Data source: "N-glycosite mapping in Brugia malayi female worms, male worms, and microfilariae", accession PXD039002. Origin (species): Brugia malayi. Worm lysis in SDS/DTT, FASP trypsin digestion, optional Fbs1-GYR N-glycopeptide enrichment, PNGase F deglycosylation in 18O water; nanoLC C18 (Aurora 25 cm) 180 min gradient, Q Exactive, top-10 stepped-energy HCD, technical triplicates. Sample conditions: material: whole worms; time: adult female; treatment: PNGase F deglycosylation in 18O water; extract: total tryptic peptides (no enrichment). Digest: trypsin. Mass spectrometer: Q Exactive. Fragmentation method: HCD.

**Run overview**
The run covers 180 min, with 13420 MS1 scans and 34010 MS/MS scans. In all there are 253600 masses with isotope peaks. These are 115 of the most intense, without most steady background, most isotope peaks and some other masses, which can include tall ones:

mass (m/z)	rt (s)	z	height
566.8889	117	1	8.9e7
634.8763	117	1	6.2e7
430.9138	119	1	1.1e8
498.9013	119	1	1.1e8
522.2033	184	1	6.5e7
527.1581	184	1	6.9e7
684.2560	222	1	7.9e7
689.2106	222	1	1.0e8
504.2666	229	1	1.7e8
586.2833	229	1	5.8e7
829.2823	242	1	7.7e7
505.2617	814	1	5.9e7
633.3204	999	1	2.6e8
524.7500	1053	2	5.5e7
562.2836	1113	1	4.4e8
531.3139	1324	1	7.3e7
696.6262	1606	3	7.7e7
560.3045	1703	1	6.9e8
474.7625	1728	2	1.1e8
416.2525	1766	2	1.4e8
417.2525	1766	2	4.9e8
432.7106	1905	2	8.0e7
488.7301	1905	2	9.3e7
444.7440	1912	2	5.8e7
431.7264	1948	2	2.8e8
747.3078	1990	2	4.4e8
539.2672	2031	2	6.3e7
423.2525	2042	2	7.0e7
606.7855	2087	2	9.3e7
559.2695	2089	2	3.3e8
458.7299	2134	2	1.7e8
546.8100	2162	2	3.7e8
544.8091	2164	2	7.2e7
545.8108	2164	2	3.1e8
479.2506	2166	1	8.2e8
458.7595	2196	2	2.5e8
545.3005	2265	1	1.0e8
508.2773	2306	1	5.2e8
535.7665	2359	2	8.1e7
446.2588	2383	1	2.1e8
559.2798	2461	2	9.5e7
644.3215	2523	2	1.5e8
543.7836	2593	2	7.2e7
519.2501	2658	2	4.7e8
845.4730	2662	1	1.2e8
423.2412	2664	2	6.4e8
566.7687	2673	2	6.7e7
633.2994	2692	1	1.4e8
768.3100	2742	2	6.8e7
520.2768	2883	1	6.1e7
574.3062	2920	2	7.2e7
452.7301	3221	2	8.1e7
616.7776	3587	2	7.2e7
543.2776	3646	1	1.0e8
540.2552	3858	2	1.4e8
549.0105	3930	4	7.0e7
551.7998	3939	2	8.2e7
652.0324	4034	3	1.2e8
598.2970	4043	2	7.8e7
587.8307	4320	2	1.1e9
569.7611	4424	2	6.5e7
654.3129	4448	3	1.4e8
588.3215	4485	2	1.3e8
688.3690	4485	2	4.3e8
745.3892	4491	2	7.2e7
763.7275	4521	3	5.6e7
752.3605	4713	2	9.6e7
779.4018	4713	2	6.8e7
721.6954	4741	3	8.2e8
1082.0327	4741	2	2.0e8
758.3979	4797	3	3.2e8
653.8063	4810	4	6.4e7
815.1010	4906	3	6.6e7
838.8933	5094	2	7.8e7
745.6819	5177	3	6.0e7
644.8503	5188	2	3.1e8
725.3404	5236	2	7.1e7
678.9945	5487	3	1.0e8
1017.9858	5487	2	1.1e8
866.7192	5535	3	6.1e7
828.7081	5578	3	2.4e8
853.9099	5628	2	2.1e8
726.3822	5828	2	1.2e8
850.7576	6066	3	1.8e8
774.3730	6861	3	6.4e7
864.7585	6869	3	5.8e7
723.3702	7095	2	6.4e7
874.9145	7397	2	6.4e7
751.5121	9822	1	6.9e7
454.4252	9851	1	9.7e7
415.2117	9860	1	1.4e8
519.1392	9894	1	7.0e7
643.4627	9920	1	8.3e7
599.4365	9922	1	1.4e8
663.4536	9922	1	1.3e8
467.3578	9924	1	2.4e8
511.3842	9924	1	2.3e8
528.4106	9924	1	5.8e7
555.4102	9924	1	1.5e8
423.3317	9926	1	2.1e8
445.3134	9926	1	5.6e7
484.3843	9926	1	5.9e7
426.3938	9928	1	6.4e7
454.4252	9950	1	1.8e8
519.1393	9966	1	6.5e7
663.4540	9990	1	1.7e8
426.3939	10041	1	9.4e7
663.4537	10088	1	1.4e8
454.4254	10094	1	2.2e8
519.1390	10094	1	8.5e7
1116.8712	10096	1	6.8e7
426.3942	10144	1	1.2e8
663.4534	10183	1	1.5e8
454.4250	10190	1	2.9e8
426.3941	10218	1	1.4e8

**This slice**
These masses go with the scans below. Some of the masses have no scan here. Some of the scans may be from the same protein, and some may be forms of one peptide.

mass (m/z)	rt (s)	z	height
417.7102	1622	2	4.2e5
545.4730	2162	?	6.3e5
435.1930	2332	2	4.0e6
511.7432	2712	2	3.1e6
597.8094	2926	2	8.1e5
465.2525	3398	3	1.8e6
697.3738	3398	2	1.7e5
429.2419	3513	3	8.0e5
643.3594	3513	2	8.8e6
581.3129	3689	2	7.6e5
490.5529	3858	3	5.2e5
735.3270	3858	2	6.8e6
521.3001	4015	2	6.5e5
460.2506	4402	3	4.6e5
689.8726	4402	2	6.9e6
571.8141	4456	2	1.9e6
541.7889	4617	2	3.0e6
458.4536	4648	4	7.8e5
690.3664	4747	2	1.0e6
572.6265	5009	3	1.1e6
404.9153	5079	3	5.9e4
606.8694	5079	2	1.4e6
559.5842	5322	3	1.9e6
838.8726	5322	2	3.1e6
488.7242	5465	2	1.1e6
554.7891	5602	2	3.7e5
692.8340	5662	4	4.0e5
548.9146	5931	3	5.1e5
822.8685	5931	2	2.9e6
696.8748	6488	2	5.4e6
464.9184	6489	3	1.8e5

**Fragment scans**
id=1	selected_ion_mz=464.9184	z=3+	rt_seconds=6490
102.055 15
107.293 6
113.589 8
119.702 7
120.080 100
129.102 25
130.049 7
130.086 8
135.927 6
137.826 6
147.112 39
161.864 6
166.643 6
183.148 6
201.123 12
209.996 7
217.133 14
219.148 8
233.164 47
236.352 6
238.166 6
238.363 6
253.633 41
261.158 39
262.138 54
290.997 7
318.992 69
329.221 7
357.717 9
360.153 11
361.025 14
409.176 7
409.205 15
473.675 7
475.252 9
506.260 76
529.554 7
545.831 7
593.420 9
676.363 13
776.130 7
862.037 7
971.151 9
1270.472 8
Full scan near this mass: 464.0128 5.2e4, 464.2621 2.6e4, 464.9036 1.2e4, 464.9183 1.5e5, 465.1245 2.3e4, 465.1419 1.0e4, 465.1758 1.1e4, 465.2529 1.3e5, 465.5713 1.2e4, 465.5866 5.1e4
Peak identities:
  120.08 imm F
  506.26 y4
  262.14 y2
  233.16 a2
  253.63 y4^2
  147.11 y1
  261.16 b2
  129.10 y1-18
  102.06 imm E
  409.21 y3
  676.36 y6
  360.15 internal PFD
  475.25 b4
  130.09 y1-17
Interpretation: LFVDIEGLPFDK (confidence 99%)

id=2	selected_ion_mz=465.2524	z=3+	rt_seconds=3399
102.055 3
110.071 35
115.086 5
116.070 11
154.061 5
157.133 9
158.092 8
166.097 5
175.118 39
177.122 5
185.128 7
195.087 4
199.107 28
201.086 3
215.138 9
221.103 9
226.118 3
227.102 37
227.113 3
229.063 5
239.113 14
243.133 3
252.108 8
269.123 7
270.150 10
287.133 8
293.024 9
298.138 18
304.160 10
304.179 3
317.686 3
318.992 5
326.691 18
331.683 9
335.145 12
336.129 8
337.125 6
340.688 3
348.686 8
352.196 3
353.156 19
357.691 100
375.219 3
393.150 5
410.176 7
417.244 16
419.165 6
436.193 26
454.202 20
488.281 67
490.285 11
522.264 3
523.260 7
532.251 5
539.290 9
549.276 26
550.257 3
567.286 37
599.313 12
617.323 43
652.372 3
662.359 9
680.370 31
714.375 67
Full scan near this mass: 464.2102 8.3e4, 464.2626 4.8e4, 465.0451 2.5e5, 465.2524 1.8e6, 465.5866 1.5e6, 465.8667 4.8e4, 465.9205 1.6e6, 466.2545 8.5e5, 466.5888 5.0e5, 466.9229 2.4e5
Peak identities:
  357.69 y6^2
  714.38 y6
  488.28 y4
  617.32 y5
  175.12 y1
  227.10 internal PE
  567.29 b5
  110.07 imm H
  680.37 b6
  199.11 internal PE-28
  436.19 b4-18
  549.28 b5-18
  454.20 b4
  353.16 b3
  298.14 internal PEA
  417.24 y3
  239.11 internal HT
  599.31 y5-18
  335.15 b3-18
  304.16 y2
  221.10 internal HT-18
  662.36 b6-18
  539.29 a5
  157.13 internal AL-28
  215.14 internal TL
  331.68 b6-18^2
  287.13 y2-17
  348.69 y6-18^2
  252.11 internal NH
  336.13 b3-17
  158.09 y1-17
  185.13 internal AL
  201.09 internal EA
  243.13 internal LE
  102.06 imm E
  340.69 b6^2
  550.26 b5-17
  652.37 a6
  352.20 internal HTL
Interpretation: TNHTLLPEALER (confidence 98%)

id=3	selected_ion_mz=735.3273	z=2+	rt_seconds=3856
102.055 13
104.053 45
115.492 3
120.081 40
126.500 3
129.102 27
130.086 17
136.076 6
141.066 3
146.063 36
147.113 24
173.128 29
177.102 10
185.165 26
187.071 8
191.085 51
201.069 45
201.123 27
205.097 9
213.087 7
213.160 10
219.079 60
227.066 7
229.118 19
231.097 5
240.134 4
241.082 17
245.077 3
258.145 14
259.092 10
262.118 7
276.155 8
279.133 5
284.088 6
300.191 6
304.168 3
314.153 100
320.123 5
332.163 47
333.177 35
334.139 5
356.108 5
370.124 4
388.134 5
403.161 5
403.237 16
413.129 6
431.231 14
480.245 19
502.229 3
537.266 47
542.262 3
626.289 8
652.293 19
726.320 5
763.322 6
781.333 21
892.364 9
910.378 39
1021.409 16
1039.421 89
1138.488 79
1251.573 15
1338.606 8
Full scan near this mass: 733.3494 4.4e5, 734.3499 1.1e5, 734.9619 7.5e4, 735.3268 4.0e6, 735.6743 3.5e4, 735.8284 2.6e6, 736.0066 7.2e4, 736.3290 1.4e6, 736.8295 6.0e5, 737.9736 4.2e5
Peak identities:
  314.15 b3-18
  1039.42 y9
  1138.49 y10
  219.08 b2
  191.09 a2
  332.16 b3
  537.27 y5
  104.05 imm M
  201.07 b2-18
  120.08 imm F
  910.38 y8
  333.18 y3
  173.13 internal SI-28
  201.12 internal SI
  129.10 y1-18
  185.17 internal IV-28
  147.11 y1
  781.33 y7
  229.12 internal VE
  652.29 y6
  480.25 y4
  241.08 internal EE-18
  130.09 y1-17
  1021.41 y9-18
  403.24 a4
  1251.57 y11
  431.23 b4
  258.15 y2-18
  102.06 imm E
  259.09 internal EE
  177.10 internal GF-28
  213.16 internal IV
  205.10 internal GF
  892.36 y8-18
  1338.61 y12
  626.29 y11^2
  187.07 internal GE
  276.16 y2
  227.07 internal ED-18
  262.12 internal GFG
  763.32 y7-18
  300.19 internal SIV
  726.32 parent-18^2
  388.13 internal EEE
  320.12 internal DGF
  334.14 internal FGE
  231.10 internal EE-28
  370.12 internal EEE-18
  542.26 b5-18
  304.17 a3
  245.08 internal ED
Interpretation: MSIVEEEDGFGEK (confidence 99%)

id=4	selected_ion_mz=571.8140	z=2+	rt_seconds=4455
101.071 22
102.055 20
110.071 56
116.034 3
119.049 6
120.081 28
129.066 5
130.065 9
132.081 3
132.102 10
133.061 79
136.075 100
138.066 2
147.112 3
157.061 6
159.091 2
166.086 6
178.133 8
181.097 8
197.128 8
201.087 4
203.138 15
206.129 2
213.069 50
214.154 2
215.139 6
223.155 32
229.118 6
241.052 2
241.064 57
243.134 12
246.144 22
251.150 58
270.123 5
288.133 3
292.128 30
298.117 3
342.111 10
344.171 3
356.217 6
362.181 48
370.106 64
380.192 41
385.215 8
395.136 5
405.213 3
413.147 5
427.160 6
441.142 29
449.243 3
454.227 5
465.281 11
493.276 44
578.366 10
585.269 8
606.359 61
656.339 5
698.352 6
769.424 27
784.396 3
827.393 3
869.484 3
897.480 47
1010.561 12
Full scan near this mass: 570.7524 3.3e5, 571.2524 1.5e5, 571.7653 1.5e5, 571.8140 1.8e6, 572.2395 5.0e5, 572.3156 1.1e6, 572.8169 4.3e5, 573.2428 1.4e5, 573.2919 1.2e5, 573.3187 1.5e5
Peak identities:
  136.08 imm Y
  133.06 y1
  606.36 b5
  251.15 b2
  110.07 imm H
  362.18 b3-18
  897.48 b7
  493.28 b4
  380.19 b3
  223.16 a2
  292.13 internal YQ
  769.42 b6
  246.14 y2
  101.07 imm Q
  102.06 imm E
  1010.56 b8
  243.13 internal LE
  465.28 a4
  578.37 a5
  385.22 b6^2
  356.22 internal LEI
  229.12 y2-17
  215.14 internal LE-28
  405.21 internal IYQ
  869.48 a7
  116.03 y1-17
  449.24 b7^2
Interpretation: HLEIIYQIN (confidence 99%)

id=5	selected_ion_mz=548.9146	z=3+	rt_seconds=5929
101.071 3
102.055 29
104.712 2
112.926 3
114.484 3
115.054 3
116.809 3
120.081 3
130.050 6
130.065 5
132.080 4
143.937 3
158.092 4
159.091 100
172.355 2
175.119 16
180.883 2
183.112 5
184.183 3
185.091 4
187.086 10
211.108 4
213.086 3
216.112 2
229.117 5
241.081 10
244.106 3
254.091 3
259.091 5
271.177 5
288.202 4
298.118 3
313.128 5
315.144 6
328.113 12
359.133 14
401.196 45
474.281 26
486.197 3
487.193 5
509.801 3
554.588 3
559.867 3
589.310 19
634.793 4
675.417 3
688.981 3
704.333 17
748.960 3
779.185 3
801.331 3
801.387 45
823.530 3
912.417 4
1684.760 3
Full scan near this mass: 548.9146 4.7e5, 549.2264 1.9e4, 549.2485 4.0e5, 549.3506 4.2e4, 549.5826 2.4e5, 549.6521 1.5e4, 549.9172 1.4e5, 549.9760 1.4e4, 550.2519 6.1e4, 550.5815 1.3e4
Peak identities:
  159.09 imm W
  801.39 y6
  401.20 y6^2
  102.06 imm E
  474.28 y3
  589.31 y4
  704.33 y5
  175.12 y1
  359.13 b3
  328.11 internal PDD
  241.08 internal EE-18
  315.14 internal WQ
  487.19 b4
  259.09 internal EE
  271.18 y2-17
  229.12 internal VE
  158.09 y1-17
  288.20 y2
  912.42 y7-18
  211.11 internal VE-18
  185.09 internal PD-28
  634.79 y10-18^2
  213.09 internal PD
  101.07 imm Q
  244.11 internal GW
  216.11 internal GW-28
Interpretation: DGWQVEEPDDWLR (confidence 99%)

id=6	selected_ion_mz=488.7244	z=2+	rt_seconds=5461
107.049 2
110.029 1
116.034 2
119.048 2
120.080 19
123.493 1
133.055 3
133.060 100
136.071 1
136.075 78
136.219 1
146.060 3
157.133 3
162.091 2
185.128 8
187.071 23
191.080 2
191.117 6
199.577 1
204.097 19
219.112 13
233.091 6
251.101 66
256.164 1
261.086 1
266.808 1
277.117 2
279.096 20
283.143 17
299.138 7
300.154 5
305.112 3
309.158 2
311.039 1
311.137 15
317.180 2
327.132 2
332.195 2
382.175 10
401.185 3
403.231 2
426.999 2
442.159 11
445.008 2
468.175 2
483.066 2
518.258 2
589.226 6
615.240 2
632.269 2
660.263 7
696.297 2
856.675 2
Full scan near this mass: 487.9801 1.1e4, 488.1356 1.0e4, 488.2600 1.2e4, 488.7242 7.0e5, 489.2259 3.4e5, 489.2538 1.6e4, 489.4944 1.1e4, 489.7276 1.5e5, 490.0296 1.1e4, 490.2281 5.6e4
Peak identities:
  133.06 y1
  136.08 imm Y
  251.10 a2
  187.07 y2-17
  279.10 b2
  120.08 imm F
  204.10 y2
  283.14 internal YF-28
  311.14 internal YF
  219.11 internal FA
  442.16 b3
  382.18 internal YFA
  185.13 internal AL
  660.26 b5
  299.14 internal YY-28
  589.23 b4
  191.12 internal FA-28
  300.15 y3-17
  157.13 internal AL-28
  116.03 y1-17
  403.23 internal FALA
  518.26 y5-17
  327.13 internal YY
  632.27 a5
  332.20 internal FAL
  317.18 y3
  256.16 internal ALA
  261.09 b2-18
Interpretation: DYYFALAN (confidence 99%)

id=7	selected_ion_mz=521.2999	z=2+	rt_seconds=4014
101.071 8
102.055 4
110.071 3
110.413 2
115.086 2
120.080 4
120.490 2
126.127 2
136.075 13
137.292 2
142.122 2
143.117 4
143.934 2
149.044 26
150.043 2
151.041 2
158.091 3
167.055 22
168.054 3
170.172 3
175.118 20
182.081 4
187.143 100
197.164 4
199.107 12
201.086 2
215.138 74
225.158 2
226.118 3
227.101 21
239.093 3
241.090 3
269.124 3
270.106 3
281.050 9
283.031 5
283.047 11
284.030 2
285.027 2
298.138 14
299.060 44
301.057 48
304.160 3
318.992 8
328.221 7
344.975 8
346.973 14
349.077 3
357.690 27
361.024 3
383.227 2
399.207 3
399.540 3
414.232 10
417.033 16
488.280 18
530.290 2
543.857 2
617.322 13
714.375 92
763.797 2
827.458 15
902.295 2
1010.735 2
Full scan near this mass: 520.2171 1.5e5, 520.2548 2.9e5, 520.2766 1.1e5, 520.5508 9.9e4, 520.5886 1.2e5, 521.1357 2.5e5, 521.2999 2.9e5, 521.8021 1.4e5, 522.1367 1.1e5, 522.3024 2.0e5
Against scan 2, this peptide measures about 352.15 Da lighter. The peaks in common include scan 2's y1, y2, y4, y5, y6 and y6^2. Moved by the same mass: that scan's b5 to 215.14 (b2 here), b6 to 328.22 (b3 here).
Peak identities:
  187.14 a2
  714.38 y6
  215.14 b2
  357.69 y6^2
  227.10 internal PE
  175.12 y1
  488.28 y4
  827.46 y7
  298.14 internal PEA
  617.32 y5
  199.11 internal PE-28
  414.23 y7^2
  328.22 b3
  102.06 imm E
  158.09 y1-17
  304.16 y2
  201.09 internal EA
Interpretation: TLLPEALER (confidence 99%)

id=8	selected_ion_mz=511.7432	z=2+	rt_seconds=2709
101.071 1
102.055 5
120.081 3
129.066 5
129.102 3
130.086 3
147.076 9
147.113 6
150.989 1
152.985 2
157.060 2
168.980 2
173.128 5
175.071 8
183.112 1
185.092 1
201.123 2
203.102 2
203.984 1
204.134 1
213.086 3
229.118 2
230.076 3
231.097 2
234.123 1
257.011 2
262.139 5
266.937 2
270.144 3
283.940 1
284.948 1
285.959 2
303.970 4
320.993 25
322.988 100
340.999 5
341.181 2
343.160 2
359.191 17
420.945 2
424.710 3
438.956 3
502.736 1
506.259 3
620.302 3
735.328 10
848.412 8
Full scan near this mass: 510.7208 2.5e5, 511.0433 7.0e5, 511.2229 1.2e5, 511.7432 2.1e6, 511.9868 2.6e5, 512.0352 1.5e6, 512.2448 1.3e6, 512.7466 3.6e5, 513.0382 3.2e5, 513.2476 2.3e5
Peak identities:
  359.19 y3
  735.33 y6
  147.08 a2
  175.07 b2
  848.41 y7
  147.11 y1
  262.14 y2
  129.10 y1-18
  620.30 y5
  506.26 y4
  270.14 b3-18
  424.71 y7^2
  130.09 y1-17
  120.08 imm F
  341.18 y3-18
  157.06 b2-18
  343.16 internal LDN
  502.74 parent-18^2
Interpretation: SSLDNFPDK (confidence 99%)

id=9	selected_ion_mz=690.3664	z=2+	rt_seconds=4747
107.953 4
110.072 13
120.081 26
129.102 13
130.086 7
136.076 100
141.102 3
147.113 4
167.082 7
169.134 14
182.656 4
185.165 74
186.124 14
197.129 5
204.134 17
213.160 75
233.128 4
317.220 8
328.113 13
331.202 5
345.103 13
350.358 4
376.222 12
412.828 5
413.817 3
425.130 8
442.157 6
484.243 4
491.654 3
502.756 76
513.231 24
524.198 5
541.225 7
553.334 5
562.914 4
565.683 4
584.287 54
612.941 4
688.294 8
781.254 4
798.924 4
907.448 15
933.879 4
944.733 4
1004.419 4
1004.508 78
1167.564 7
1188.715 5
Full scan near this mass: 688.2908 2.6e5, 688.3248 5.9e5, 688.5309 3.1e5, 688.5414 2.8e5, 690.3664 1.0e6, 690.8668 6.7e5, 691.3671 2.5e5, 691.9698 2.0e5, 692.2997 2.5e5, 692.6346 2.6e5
Peak identities:
  136.08 imm Y
  1004.51 y9
  502.76 y9^2
  213.16 b2
  185.17 a2
  584.29 y10^2
  120.08 imm F
  204.13 y2
  907.45 y8
  186.12 y2-18
  345.10 internal NDN(+0.98)
  129.10 y1-18
  376.22 b3
  317.22 y3
  688.29 internal PNDN(+0.98)VF
  130.09 y1-17
  1167.56 y10
  541.23 internal PNDN(+0.98)V
  442.16 internal PNDN(+0.98)
  147.11 y1
Interpretation: VLYPNDN(+0.98)VFIGK (confidence 50%); or VLYPN(+0.98)DNVFIGK (confidence 45%)
The doubt is over which residue is modified.

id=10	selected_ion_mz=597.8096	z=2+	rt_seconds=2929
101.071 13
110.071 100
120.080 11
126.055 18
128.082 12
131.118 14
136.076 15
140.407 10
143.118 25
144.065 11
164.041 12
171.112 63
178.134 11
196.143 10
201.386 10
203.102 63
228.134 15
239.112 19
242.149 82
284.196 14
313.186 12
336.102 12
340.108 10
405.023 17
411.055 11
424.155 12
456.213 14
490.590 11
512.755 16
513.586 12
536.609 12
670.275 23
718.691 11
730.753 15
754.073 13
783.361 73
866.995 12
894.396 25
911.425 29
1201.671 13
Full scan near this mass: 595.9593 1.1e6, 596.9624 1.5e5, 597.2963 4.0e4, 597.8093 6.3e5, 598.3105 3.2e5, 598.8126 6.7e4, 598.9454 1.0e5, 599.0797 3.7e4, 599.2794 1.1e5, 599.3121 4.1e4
Peak identities:
  110.07 imm H
  242.15 internal IQ
  783.36 y7
  203.10 y2
  171.11 b2
  911.43 y8
  143.12 a2
  894.40 y8-17
  670.28 y6
  239.11 internal TH
  512.76 y9^2
  228.13 internal LN
  456.21 y8^2
  284.20 b3
  101.07 imm Q
  313.19 internal AIQ
Interpretation: VAIQLNDTHPS (confidence 99%)

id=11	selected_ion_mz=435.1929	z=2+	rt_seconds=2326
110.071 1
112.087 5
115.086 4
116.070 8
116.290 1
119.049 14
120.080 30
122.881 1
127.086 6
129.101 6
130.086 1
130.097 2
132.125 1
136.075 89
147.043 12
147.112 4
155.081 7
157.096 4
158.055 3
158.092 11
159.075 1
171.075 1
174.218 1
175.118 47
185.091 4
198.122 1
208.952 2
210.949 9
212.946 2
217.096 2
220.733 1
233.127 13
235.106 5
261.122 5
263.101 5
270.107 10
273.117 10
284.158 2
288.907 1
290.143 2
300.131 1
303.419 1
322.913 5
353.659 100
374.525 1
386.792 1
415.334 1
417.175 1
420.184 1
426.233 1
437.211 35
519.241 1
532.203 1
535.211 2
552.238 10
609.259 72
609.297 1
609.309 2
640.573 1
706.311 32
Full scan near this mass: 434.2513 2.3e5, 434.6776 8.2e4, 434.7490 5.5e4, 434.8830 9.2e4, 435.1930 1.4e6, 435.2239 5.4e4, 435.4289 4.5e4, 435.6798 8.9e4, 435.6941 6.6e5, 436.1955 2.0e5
Peak identities:
  353.66 y6^2
  136.08 imm Y
  609.26 y5
  175.12 y1
  437.21 y3
  706.31 y6
  120.08 imm F
  233.13 a2
  158.09 y1-17
  270.11 internal PGD
  273.12 y2-17
  552.24 y4
  155.08 internal PG
  127.09 internal PG-28
  261.12 b2
  235.11 internal DF-28
  263.10 internal DF
  112.09 imm R-17
  290.14 y2
  535.21 y4-17
  532.20 internal PGDFD
  417.18 internal PGDF
  420.18 y3-17
  300.13 b3-18
Interpretation: YPGDFDR (confidence 99%)

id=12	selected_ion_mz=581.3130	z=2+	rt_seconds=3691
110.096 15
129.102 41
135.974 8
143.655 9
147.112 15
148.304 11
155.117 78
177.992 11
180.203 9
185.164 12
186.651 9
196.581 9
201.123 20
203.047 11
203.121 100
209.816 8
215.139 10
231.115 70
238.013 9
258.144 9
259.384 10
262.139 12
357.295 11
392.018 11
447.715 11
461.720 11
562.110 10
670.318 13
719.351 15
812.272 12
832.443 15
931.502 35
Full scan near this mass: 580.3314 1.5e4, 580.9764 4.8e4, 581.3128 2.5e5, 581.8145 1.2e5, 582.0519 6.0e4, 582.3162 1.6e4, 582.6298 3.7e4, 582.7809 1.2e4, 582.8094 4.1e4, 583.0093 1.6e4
Peak identities:
  203.12 a2
  231.12 b2
  129.10 y1-18
  931.50 y8
  147.11 y1
  719.35 y6
  832.44 y7
  262.14 y2
Interpretation: VMVLQTDLDK (confidence 99%)

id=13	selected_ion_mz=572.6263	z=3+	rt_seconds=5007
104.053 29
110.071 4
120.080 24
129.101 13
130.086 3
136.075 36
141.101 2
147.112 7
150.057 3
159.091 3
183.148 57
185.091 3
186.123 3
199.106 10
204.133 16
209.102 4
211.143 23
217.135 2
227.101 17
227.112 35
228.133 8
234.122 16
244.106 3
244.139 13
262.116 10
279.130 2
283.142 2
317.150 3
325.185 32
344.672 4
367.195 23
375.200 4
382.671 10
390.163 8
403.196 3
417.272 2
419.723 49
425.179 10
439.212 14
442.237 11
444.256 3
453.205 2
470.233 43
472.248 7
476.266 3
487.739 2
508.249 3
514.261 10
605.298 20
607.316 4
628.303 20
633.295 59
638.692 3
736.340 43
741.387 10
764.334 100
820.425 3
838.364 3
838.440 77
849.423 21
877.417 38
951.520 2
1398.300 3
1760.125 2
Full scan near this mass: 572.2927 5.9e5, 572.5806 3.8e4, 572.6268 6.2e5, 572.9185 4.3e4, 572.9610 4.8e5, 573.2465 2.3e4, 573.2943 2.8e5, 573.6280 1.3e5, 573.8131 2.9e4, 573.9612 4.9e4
Peak identities:
  764.33 b6
  838.44 y7
  633.30 b5
  183.15 internal LP-28
  419.72 y7^2
  470.23 b4
  736.34 a6
  877.42 b7
  136.08 imm Y
  227.11 b2-17
  325.19 internal PIN
  104.05 imm M
  120.08 imm F
  367.20 y3
  211.14 internal LP
  849.42 a7
  605.30 a5
  628.30 y5
  227.10 internal PE
  204.13 y2
  234.12 internal NF-28
  439.21 b7^2
  129.10 y1-18
  244.14 b2
  442.24 a4
  741.39 y6
  425.18 internal NFY
  262.12 internal NF
  382.67 b6^2
  199.11 internal PE-28
  514.26 y4
  390.16 internal PEY
  228.13 internal IN
  147.11 y1
  472.25 internal PINF
  375.20 internal INF
  476.27 y8^2
  186.12 y2-18
  317.15 b5^2
  130.09 y1-17
  951.52 y8
  487.74 b8^2
  453.21 b4-17
Interpretation: SRPEYMLPINFYGK as its M+1 isotope (confidence 99%)

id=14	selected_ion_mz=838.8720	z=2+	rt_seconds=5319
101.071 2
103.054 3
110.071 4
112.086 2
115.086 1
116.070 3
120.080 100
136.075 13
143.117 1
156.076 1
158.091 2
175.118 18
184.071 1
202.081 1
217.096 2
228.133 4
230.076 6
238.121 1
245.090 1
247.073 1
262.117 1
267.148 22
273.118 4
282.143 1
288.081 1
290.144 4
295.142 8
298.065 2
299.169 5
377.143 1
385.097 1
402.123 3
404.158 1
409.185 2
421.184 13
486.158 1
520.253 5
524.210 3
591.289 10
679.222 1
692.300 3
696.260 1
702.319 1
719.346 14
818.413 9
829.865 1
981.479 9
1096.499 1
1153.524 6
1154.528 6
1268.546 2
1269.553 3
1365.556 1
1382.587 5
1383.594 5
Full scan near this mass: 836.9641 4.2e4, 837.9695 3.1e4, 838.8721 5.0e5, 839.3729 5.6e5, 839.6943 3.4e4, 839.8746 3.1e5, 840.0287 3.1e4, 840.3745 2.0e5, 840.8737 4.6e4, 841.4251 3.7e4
Peak identities:
  120.08 imm F
  267.15 a2
  175.12 y1
  719.35 y6
  421.18 y3
  136.08 imm Y
  591.29 y5
  981.48 y8
  818.41 y7
  295.14 b2
  1154.53 y10 iso1
  1153.52 y10
  230.08 internal ND
  1383.59 y12 iso1
  520.25 y4
  1382.59 y12
  299.17 internal VQA
  273.12 y2-17
  228.13 internal VQ
  290.14 y2
  402.12 internal NDGD
  524.21 b4
  1268.55 y11
  409.19 b3
  158.09 y1-17
  101.07 imm Q
  112.09 imm R-17
  262.12 internal FN
  829.87 parent-18^2
  1365.56 y12-17
  288.08 internal DGD
  1096.50 y9
  702.32 y6-17
  247.07 internal MD
  377.14 internal FND
  404.16 y3-17
  696.26 b6
  202.08 internal ND-28
Interpretation: FFNDGDYVQAVMDR (confidence 99%)

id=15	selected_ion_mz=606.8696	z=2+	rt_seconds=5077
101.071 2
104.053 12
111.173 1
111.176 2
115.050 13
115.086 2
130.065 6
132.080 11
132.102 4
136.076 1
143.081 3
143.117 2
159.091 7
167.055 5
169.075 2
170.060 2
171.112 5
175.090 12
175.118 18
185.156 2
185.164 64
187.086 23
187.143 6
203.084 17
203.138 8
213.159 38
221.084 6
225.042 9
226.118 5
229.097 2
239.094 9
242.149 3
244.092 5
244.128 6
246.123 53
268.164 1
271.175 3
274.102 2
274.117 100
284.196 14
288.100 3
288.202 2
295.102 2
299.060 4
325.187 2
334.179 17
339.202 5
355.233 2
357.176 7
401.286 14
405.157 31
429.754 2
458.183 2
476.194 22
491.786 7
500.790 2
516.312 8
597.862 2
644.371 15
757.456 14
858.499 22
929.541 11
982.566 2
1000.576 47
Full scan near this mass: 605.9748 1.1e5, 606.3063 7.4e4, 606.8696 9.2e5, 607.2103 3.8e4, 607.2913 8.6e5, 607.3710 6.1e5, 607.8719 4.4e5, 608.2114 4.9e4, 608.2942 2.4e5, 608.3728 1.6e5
Peak identities:
  185.16 a2
  1000.58 y9
  213.16 b2
  858.50 y7
  175.12 y1
  644.37 y5
  284.20 b3
  757.46 y6
  401.29 y3
  929.54 y8
  516.31 y4
  357.18 internal LQD
  491.79 y9-18^2
  244.13 internal AAT
  226.12 internal AAT-18
  271.18 y2-17
  242.15 internal VAA
  982.57 y9-18
  597.86 parent-18^2
  355.23 b4
  101.07 imm Q
  288.20 y2
  429.75 y7^2
  500.79 y9^2
Interpretation: LVAATLQDIIR (confidence 99%)

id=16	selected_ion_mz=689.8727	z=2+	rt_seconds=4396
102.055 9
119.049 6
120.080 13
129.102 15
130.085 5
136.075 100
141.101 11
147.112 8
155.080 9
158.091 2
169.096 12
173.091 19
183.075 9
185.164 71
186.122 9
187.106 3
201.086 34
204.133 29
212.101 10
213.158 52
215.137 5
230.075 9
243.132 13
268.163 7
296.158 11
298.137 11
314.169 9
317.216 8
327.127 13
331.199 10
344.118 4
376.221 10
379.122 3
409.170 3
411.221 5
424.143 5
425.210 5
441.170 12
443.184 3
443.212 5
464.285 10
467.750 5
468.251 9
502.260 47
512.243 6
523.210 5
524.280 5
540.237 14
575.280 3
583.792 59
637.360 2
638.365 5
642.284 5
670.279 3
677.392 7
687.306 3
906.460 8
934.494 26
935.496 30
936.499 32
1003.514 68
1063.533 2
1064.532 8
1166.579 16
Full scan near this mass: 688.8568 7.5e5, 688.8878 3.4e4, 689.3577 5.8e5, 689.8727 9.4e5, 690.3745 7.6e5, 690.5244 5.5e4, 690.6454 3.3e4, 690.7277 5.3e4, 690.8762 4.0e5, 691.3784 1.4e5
Peak identities:
  136.08 imm Y
  185.16 a2
  1003.51 y9
  583.79 y10^2
  213.16 b2
  502.26 y9^2
  204.13 y2
  1166.58 y10
  129.10 y1-18
  540.24 internal PNDNV
  120.08 imm F
  327.13 internal PND
  441.17 internal PNDN
  464.29 y4
  376.22 b3
  212.10 internal PN
  230.08 internal ND
  186.12 y2-18
  906.46 y8
  147.11 y1
  317.22 y3
  677.39 y6
  130.09 y1-17
  344.12 internal NDN
  443.18 internal NDNV
  187.11 y2-17
  687.31 internal PNDNVF
  575.28 y10-17^2
Interpretation: VLYPNDNVFIGK (confidence 99%)

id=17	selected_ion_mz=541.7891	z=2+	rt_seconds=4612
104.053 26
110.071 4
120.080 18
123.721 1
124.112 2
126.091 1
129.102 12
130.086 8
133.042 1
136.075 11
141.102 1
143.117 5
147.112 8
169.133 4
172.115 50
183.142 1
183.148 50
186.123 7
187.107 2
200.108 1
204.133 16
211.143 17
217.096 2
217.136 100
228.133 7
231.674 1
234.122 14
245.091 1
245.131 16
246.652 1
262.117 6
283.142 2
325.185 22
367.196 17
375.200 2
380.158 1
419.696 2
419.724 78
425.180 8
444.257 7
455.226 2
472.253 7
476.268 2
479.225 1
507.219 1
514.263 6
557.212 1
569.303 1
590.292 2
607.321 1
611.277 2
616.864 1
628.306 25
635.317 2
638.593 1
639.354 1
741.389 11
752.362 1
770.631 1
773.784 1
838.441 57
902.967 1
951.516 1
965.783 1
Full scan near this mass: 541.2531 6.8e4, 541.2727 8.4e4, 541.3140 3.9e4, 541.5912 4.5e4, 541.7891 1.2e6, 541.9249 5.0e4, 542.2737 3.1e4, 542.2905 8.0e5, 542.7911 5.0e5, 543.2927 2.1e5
Peak identities:
  217.14 a2
  419.72 y7^2
  838.44 y7
  183.15 internal LP-28
  104.05 imm M
  628.31 y5
  325.19 internal PIN
  120.08 imm F
  211.14 internal LP
  367.20 y3
  204.13 y2
  245.13 b2
  234.12 internal NF-28
  129.10 y1-18
  136.08 imm Y
  741.39 y6
  147.11 y1
  130.09 y1-17
  425.18 internal NFY
  472.25 internal PINF
  228.13 internal IN
  186.12 y2-18
  262.12 internal NF
  514.26 y4
  611.28 y5-17
  635.32 internal PINFY
  187.11 y2-17
  375.20 internal INF
  476.27 y8^2
  569.30 b5
  951.52 y8
Interpretation: MLPINFYGK (confidence 99%)

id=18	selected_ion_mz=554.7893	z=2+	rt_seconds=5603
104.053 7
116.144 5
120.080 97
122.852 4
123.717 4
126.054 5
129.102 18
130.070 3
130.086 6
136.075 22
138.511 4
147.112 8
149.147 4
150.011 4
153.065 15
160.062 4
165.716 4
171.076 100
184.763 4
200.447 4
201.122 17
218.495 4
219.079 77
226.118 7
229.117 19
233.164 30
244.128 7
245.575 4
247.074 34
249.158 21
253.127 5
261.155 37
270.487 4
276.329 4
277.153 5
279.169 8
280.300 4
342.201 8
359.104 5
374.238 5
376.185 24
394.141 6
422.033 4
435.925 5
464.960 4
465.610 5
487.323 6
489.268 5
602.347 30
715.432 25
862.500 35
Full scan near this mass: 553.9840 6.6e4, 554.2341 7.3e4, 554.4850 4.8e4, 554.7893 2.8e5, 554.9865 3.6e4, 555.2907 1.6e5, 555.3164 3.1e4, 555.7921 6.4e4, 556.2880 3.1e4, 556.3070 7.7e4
Peak identities:
  120.08 imm F
  219.08 a2
  261.16 y2
  862.50 y7
  247.07 b2
  602.35 y5
  715.43 y6
  376.19 internal FID
  229.12 internal ID
  129.10 y1-18
  201.12 internal ID-28
  147.11 y1
  342.20 internal IDI
  244.13 y2-17
  104.05 imm M
  487.32 y4
  394.14 b3
  130.09 y1-17
  489.27 internal FIDI
  374.24 y3
Interpretation: DMFIDIINK (confidence 99%)

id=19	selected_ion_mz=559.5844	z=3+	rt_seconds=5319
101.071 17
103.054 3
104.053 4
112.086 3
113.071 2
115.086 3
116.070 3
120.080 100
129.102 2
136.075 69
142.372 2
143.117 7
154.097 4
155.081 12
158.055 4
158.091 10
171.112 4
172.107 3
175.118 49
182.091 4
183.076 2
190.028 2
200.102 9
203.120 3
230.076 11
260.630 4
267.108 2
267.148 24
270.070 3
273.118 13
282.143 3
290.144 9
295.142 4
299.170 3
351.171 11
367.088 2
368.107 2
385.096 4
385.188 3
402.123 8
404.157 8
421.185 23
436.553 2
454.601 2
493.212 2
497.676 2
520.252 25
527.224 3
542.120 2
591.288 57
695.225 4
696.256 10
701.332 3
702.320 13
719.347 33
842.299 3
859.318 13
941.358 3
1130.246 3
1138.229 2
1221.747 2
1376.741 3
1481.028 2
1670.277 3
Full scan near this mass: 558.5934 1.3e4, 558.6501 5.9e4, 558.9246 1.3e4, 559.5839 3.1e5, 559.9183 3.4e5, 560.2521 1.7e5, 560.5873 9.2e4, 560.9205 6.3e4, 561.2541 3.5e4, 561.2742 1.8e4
Same neutral mass as scan 14, in a different charge state and at about the same time. Recurring here: that scan's b2, b6, y1, y2, y3, y4, y5 and y6.
Peak identities:
  120.08 imm F
  136.08 imm Y
  591.29 y5
  175.12 y1
  719.35 y6
  520.25 y4
  267.15 a2
  421.19 y3
  101.07 imm Q
  702.32 y6-17
  273.12 y2-17
  859.32 b7
  230.08 internal ND
  351.17 y6-18^2
  696.26 b6
  158.09 y1-17
  290.14 y2
  200.10 internal QA
  404.16 y3-17
  402.12 internal NDGD
  143.12 internal AV-28
  295.14 b2
  104.05 imm M
  260.63 y4^2
  171.11 internal AV
  299.17 internal VQA
  941.36 b8-17
  112.09 imm R-17
  842.30 b7-17
  172.11 internal QA-28
  701.33 y6-18
Interpretation: FFNDGDYVQAVMDR (confidence 99%)

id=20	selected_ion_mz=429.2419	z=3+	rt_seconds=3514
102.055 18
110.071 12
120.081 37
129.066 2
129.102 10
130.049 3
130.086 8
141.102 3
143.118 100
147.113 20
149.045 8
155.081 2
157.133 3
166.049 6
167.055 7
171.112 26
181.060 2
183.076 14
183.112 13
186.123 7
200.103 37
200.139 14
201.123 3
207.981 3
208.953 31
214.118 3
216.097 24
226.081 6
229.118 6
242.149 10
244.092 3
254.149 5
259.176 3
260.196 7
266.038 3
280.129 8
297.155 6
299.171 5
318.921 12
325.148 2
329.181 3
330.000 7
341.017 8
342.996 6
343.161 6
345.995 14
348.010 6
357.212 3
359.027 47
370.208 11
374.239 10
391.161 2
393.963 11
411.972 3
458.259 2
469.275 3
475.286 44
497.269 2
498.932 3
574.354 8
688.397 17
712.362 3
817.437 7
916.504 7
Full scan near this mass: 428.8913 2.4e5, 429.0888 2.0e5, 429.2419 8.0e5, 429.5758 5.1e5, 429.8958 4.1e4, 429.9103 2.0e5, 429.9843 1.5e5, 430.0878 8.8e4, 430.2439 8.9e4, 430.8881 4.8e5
Peak identities:
  143.12 a2
  475.29 y4
  171.11 b2
  147.11 y1
  102.06 imm E
  688.40 y6
  370.21 b4
  129.10 y1-18
  374.24 y3
  242.15 b3
  574.35 y5
  130.09 y1-17
  260.20 y2
  817.44 y7
  916.50 y8
  343.16 internal VEN
  299.17 internal AQV
  357.21 y3-17
  712.36 b7
  469.28 b5
  329.18 internal TNI
  325.15 internal VEN-18
  458.26 y4-17
Interpretation: GIAQVENVTNIK (confidence 99%)

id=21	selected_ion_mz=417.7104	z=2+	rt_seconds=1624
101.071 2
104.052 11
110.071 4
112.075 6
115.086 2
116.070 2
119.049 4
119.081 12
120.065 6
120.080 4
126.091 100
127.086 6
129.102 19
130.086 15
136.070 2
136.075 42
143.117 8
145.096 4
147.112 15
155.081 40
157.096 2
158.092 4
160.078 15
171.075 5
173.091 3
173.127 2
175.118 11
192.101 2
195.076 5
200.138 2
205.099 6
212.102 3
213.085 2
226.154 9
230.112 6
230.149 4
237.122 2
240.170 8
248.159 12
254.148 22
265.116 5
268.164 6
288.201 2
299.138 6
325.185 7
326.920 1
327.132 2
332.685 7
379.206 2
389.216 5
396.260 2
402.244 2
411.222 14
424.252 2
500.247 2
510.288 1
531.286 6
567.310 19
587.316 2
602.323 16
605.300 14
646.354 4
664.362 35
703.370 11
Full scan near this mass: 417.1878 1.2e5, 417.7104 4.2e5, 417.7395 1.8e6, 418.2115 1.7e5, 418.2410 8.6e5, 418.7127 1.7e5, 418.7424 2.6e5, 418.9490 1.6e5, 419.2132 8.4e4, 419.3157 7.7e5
Peak identities:
  602.32 y5
  104.05 imm M
  703.37 y6
  175.12 y1
  205.10 a2
  531.29 y4
  158.09 y1-17
  402.24 y3
  288.20 y2
Interpretation: MTAENIR (confidence 90%)
Likely co-fragmented peptide: GIPGVYTK (2+, m/z 417.74): y1 147.11, y2 248.16, b3 268.16, b4 325.19, y3 411.22, b5 424.25, y4 510.29, y5 567.31, b6 587.32, y6 664.36

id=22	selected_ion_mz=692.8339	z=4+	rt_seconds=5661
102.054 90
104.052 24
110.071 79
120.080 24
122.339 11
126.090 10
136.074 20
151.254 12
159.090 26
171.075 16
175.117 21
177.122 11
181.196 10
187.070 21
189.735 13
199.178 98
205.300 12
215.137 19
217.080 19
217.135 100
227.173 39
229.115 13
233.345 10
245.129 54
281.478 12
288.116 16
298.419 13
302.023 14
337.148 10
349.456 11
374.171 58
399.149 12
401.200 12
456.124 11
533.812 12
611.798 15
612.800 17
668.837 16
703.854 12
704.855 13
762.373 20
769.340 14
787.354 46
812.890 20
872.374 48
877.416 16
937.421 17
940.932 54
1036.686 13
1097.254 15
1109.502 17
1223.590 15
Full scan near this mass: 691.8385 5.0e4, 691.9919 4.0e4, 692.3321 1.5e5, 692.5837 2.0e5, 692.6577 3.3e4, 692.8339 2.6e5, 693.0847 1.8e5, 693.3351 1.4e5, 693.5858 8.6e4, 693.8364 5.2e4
Peak identities:
  217.14 a2
  102.05 imm E
  110.07 imm H
  374.17 b3
  940.93 y16^2
  245.13 b2
  787.35 b7
  104.05 imm M
  175.12 y1
  937.42 y7
  1109.50 y9
  288.12 internal TDA
  611.80 y10^2
  769.34 b7-18
  401.20 internal TDAL
  703.85 y12^2
Interpretation: MLELGENVEETDALLATHEDLMHR as its M+2 isotope (confidence 90%)

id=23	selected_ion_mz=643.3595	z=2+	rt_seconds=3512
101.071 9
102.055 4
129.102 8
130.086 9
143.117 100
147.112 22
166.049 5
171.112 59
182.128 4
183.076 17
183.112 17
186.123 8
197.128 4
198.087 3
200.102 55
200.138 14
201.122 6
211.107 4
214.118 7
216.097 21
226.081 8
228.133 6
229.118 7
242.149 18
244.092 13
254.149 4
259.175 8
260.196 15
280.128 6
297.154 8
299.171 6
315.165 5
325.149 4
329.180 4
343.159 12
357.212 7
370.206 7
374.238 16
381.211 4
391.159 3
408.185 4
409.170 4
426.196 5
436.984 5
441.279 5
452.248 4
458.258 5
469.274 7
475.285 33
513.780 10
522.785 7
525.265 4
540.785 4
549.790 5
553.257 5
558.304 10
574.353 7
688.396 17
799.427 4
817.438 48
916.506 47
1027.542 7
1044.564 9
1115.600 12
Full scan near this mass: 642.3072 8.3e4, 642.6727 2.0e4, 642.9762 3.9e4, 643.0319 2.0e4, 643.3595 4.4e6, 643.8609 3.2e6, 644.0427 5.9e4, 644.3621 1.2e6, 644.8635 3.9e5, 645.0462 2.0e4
The same neutral mass as scan 20, in a different charge state and at about the same time. Recurring here: that scan's y1, y2, y3, y4, y5, y6, y7 and y8.
Peak identities:
  143.12 a2
  171.11 b2
  200.10 internal AQ
  817.44 y7
  916.51 y8
  475.29 y4
  147.11 y1
  216.10 internal TN
  242.15 b3
  688.40 y6
  183.11 internal VT-18
  374.24 y3
  260.20 y2
  200.14 internal QV-28
  244.09 internal EN
  343.16 internal VEN
  1115.60 y10
  513.78 y9-18^2
  558.30 y10^2
  1044.56 y9
  130.09 y1-17
  101.07 imm Q
  129.10 y1-18
  226.08 internal EN-18
  297.15 internal NVT-18
  186.12 internal NV-28
  229.12 internal VE
  357.21 y3-17
  370.21 b4
  214.12 internal NV
  574.35 y5
  1027.54 y9-17
  469.27 b5
  522.79 y9^2
  299.17 internal AQV
  201.12 internal VT
  228.13 internal QV
  549.79 y10-17^2
  315.17 internal NVT
  458.26 y4-17
  441.28 a5
  102.06 imm E
  211.11 internal VE-18
  799.43 y7-18
  452.25 b5-17
  329.18 internal TNI
  325.15 internal VEN-18
  198.09 internal TN-18
Interpretation: GIAQVENVTNIK (confidence 99%)

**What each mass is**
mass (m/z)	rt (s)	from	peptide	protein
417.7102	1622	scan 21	MTAENIR	Bm3485 (A0A0H5SAF4)
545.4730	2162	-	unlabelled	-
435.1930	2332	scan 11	YPGDFDR	bma-pygl-1
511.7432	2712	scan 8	SSLDNFPDK	bma-pygl-1
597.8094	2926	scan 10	VAIQLNDTHPS	bma-pygl-1
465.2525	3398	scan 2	TNHTLLPEALER	bma-pygl-1
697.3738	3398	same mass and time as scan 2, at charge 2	TNHTLLPEALER	bma-pygl-1
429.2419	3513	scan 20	GIAQVENVTNIK	bma-pygl-1
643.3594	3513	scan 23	GIAQVENVTNIK	bma-pygl-1
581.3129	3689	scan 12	VMVLQTDLDK	Bm3485 (A0A0H5SAF4)
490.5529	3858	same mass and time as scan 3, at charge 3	MSIVEEEDGFGEK	bma-pygl-1
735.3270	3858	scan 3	MSIVEEEDGFGEK	bma-pygl-1
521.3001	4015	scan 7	TLLPEALER	bma-pygl-1
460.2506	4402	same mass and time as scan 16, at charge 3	VLYPNDNVFIGK	bma-pygl-1
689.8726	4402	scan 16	VLYPNDNVFIGK	bma-pygl-1
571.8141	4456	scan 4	HLEIIYQIN	bma-pygl-1
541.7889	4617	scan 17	MLPINFYGK	bma-pygl-1
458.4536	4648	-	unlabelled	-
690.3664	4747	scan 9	VLYPNDN(+0.98)VFIGK (site uncertain)	bma-pygl-1
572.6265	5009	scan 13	SRPEYMLPINFYGK as its M+1 isotope	bma-pygl-1
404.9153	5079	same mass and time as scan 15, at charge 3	LVAATLQDIIR	bma-pygl-1
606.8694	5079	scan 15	LVAATLQDIIR	bma-pygl-1
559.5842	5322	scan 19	FFNDGDYVQAVMDR	bma-pygl-1
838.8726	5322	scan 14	FFNDGDYVQAVMDR	bma-pygl-1
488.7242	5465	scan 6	DYYFALAN	bma-pygl-1
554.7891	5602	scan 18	DMFIDIINK	Bm3485 (A0A0H5SAF4)
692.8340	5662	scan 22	MLELGENVEETDALLATHEDLMHR as its M+2 isotope	Bm3485 (A0A0H5SAF4)
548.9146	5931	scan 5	DGWQVEEPDDWLR	bma-pygl-1
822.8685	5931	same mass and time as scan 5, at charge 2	DGWQVEEPDDWLR	bma-pygl-1
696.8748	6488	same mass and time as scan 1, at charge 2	LFVDIEGLPFDK	bma-pygl-1
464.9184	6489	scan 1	LFVDIEGLPFDK	bma-pygl-1

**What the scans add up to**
- Scans 1, 2, 3, 4, 5, 6, 7, 8, 9, 10, 11, 13, 14, 15, 16, 17, 19, 20 and 23: 16 peptides of Alpha-1,4 glucan phosphorylase (bma-pygl-1, A0A0K0JKZ9). These scans cover residues 17-28, 50-57, 172-184, 192-205, 257-270, 279-290, 300-310, 325-344, 353-364, 376-387, 400-408, 419-425 and 429-441 of its 854 residues.
- Scans 12, 18, 21 and 22: 4 peptides of Bm3485 (Bm3485, A0A0H5SAF4). These scans cover residues 51-74, 316-325, 466-474 and 1193-1199 of its 1541 residues.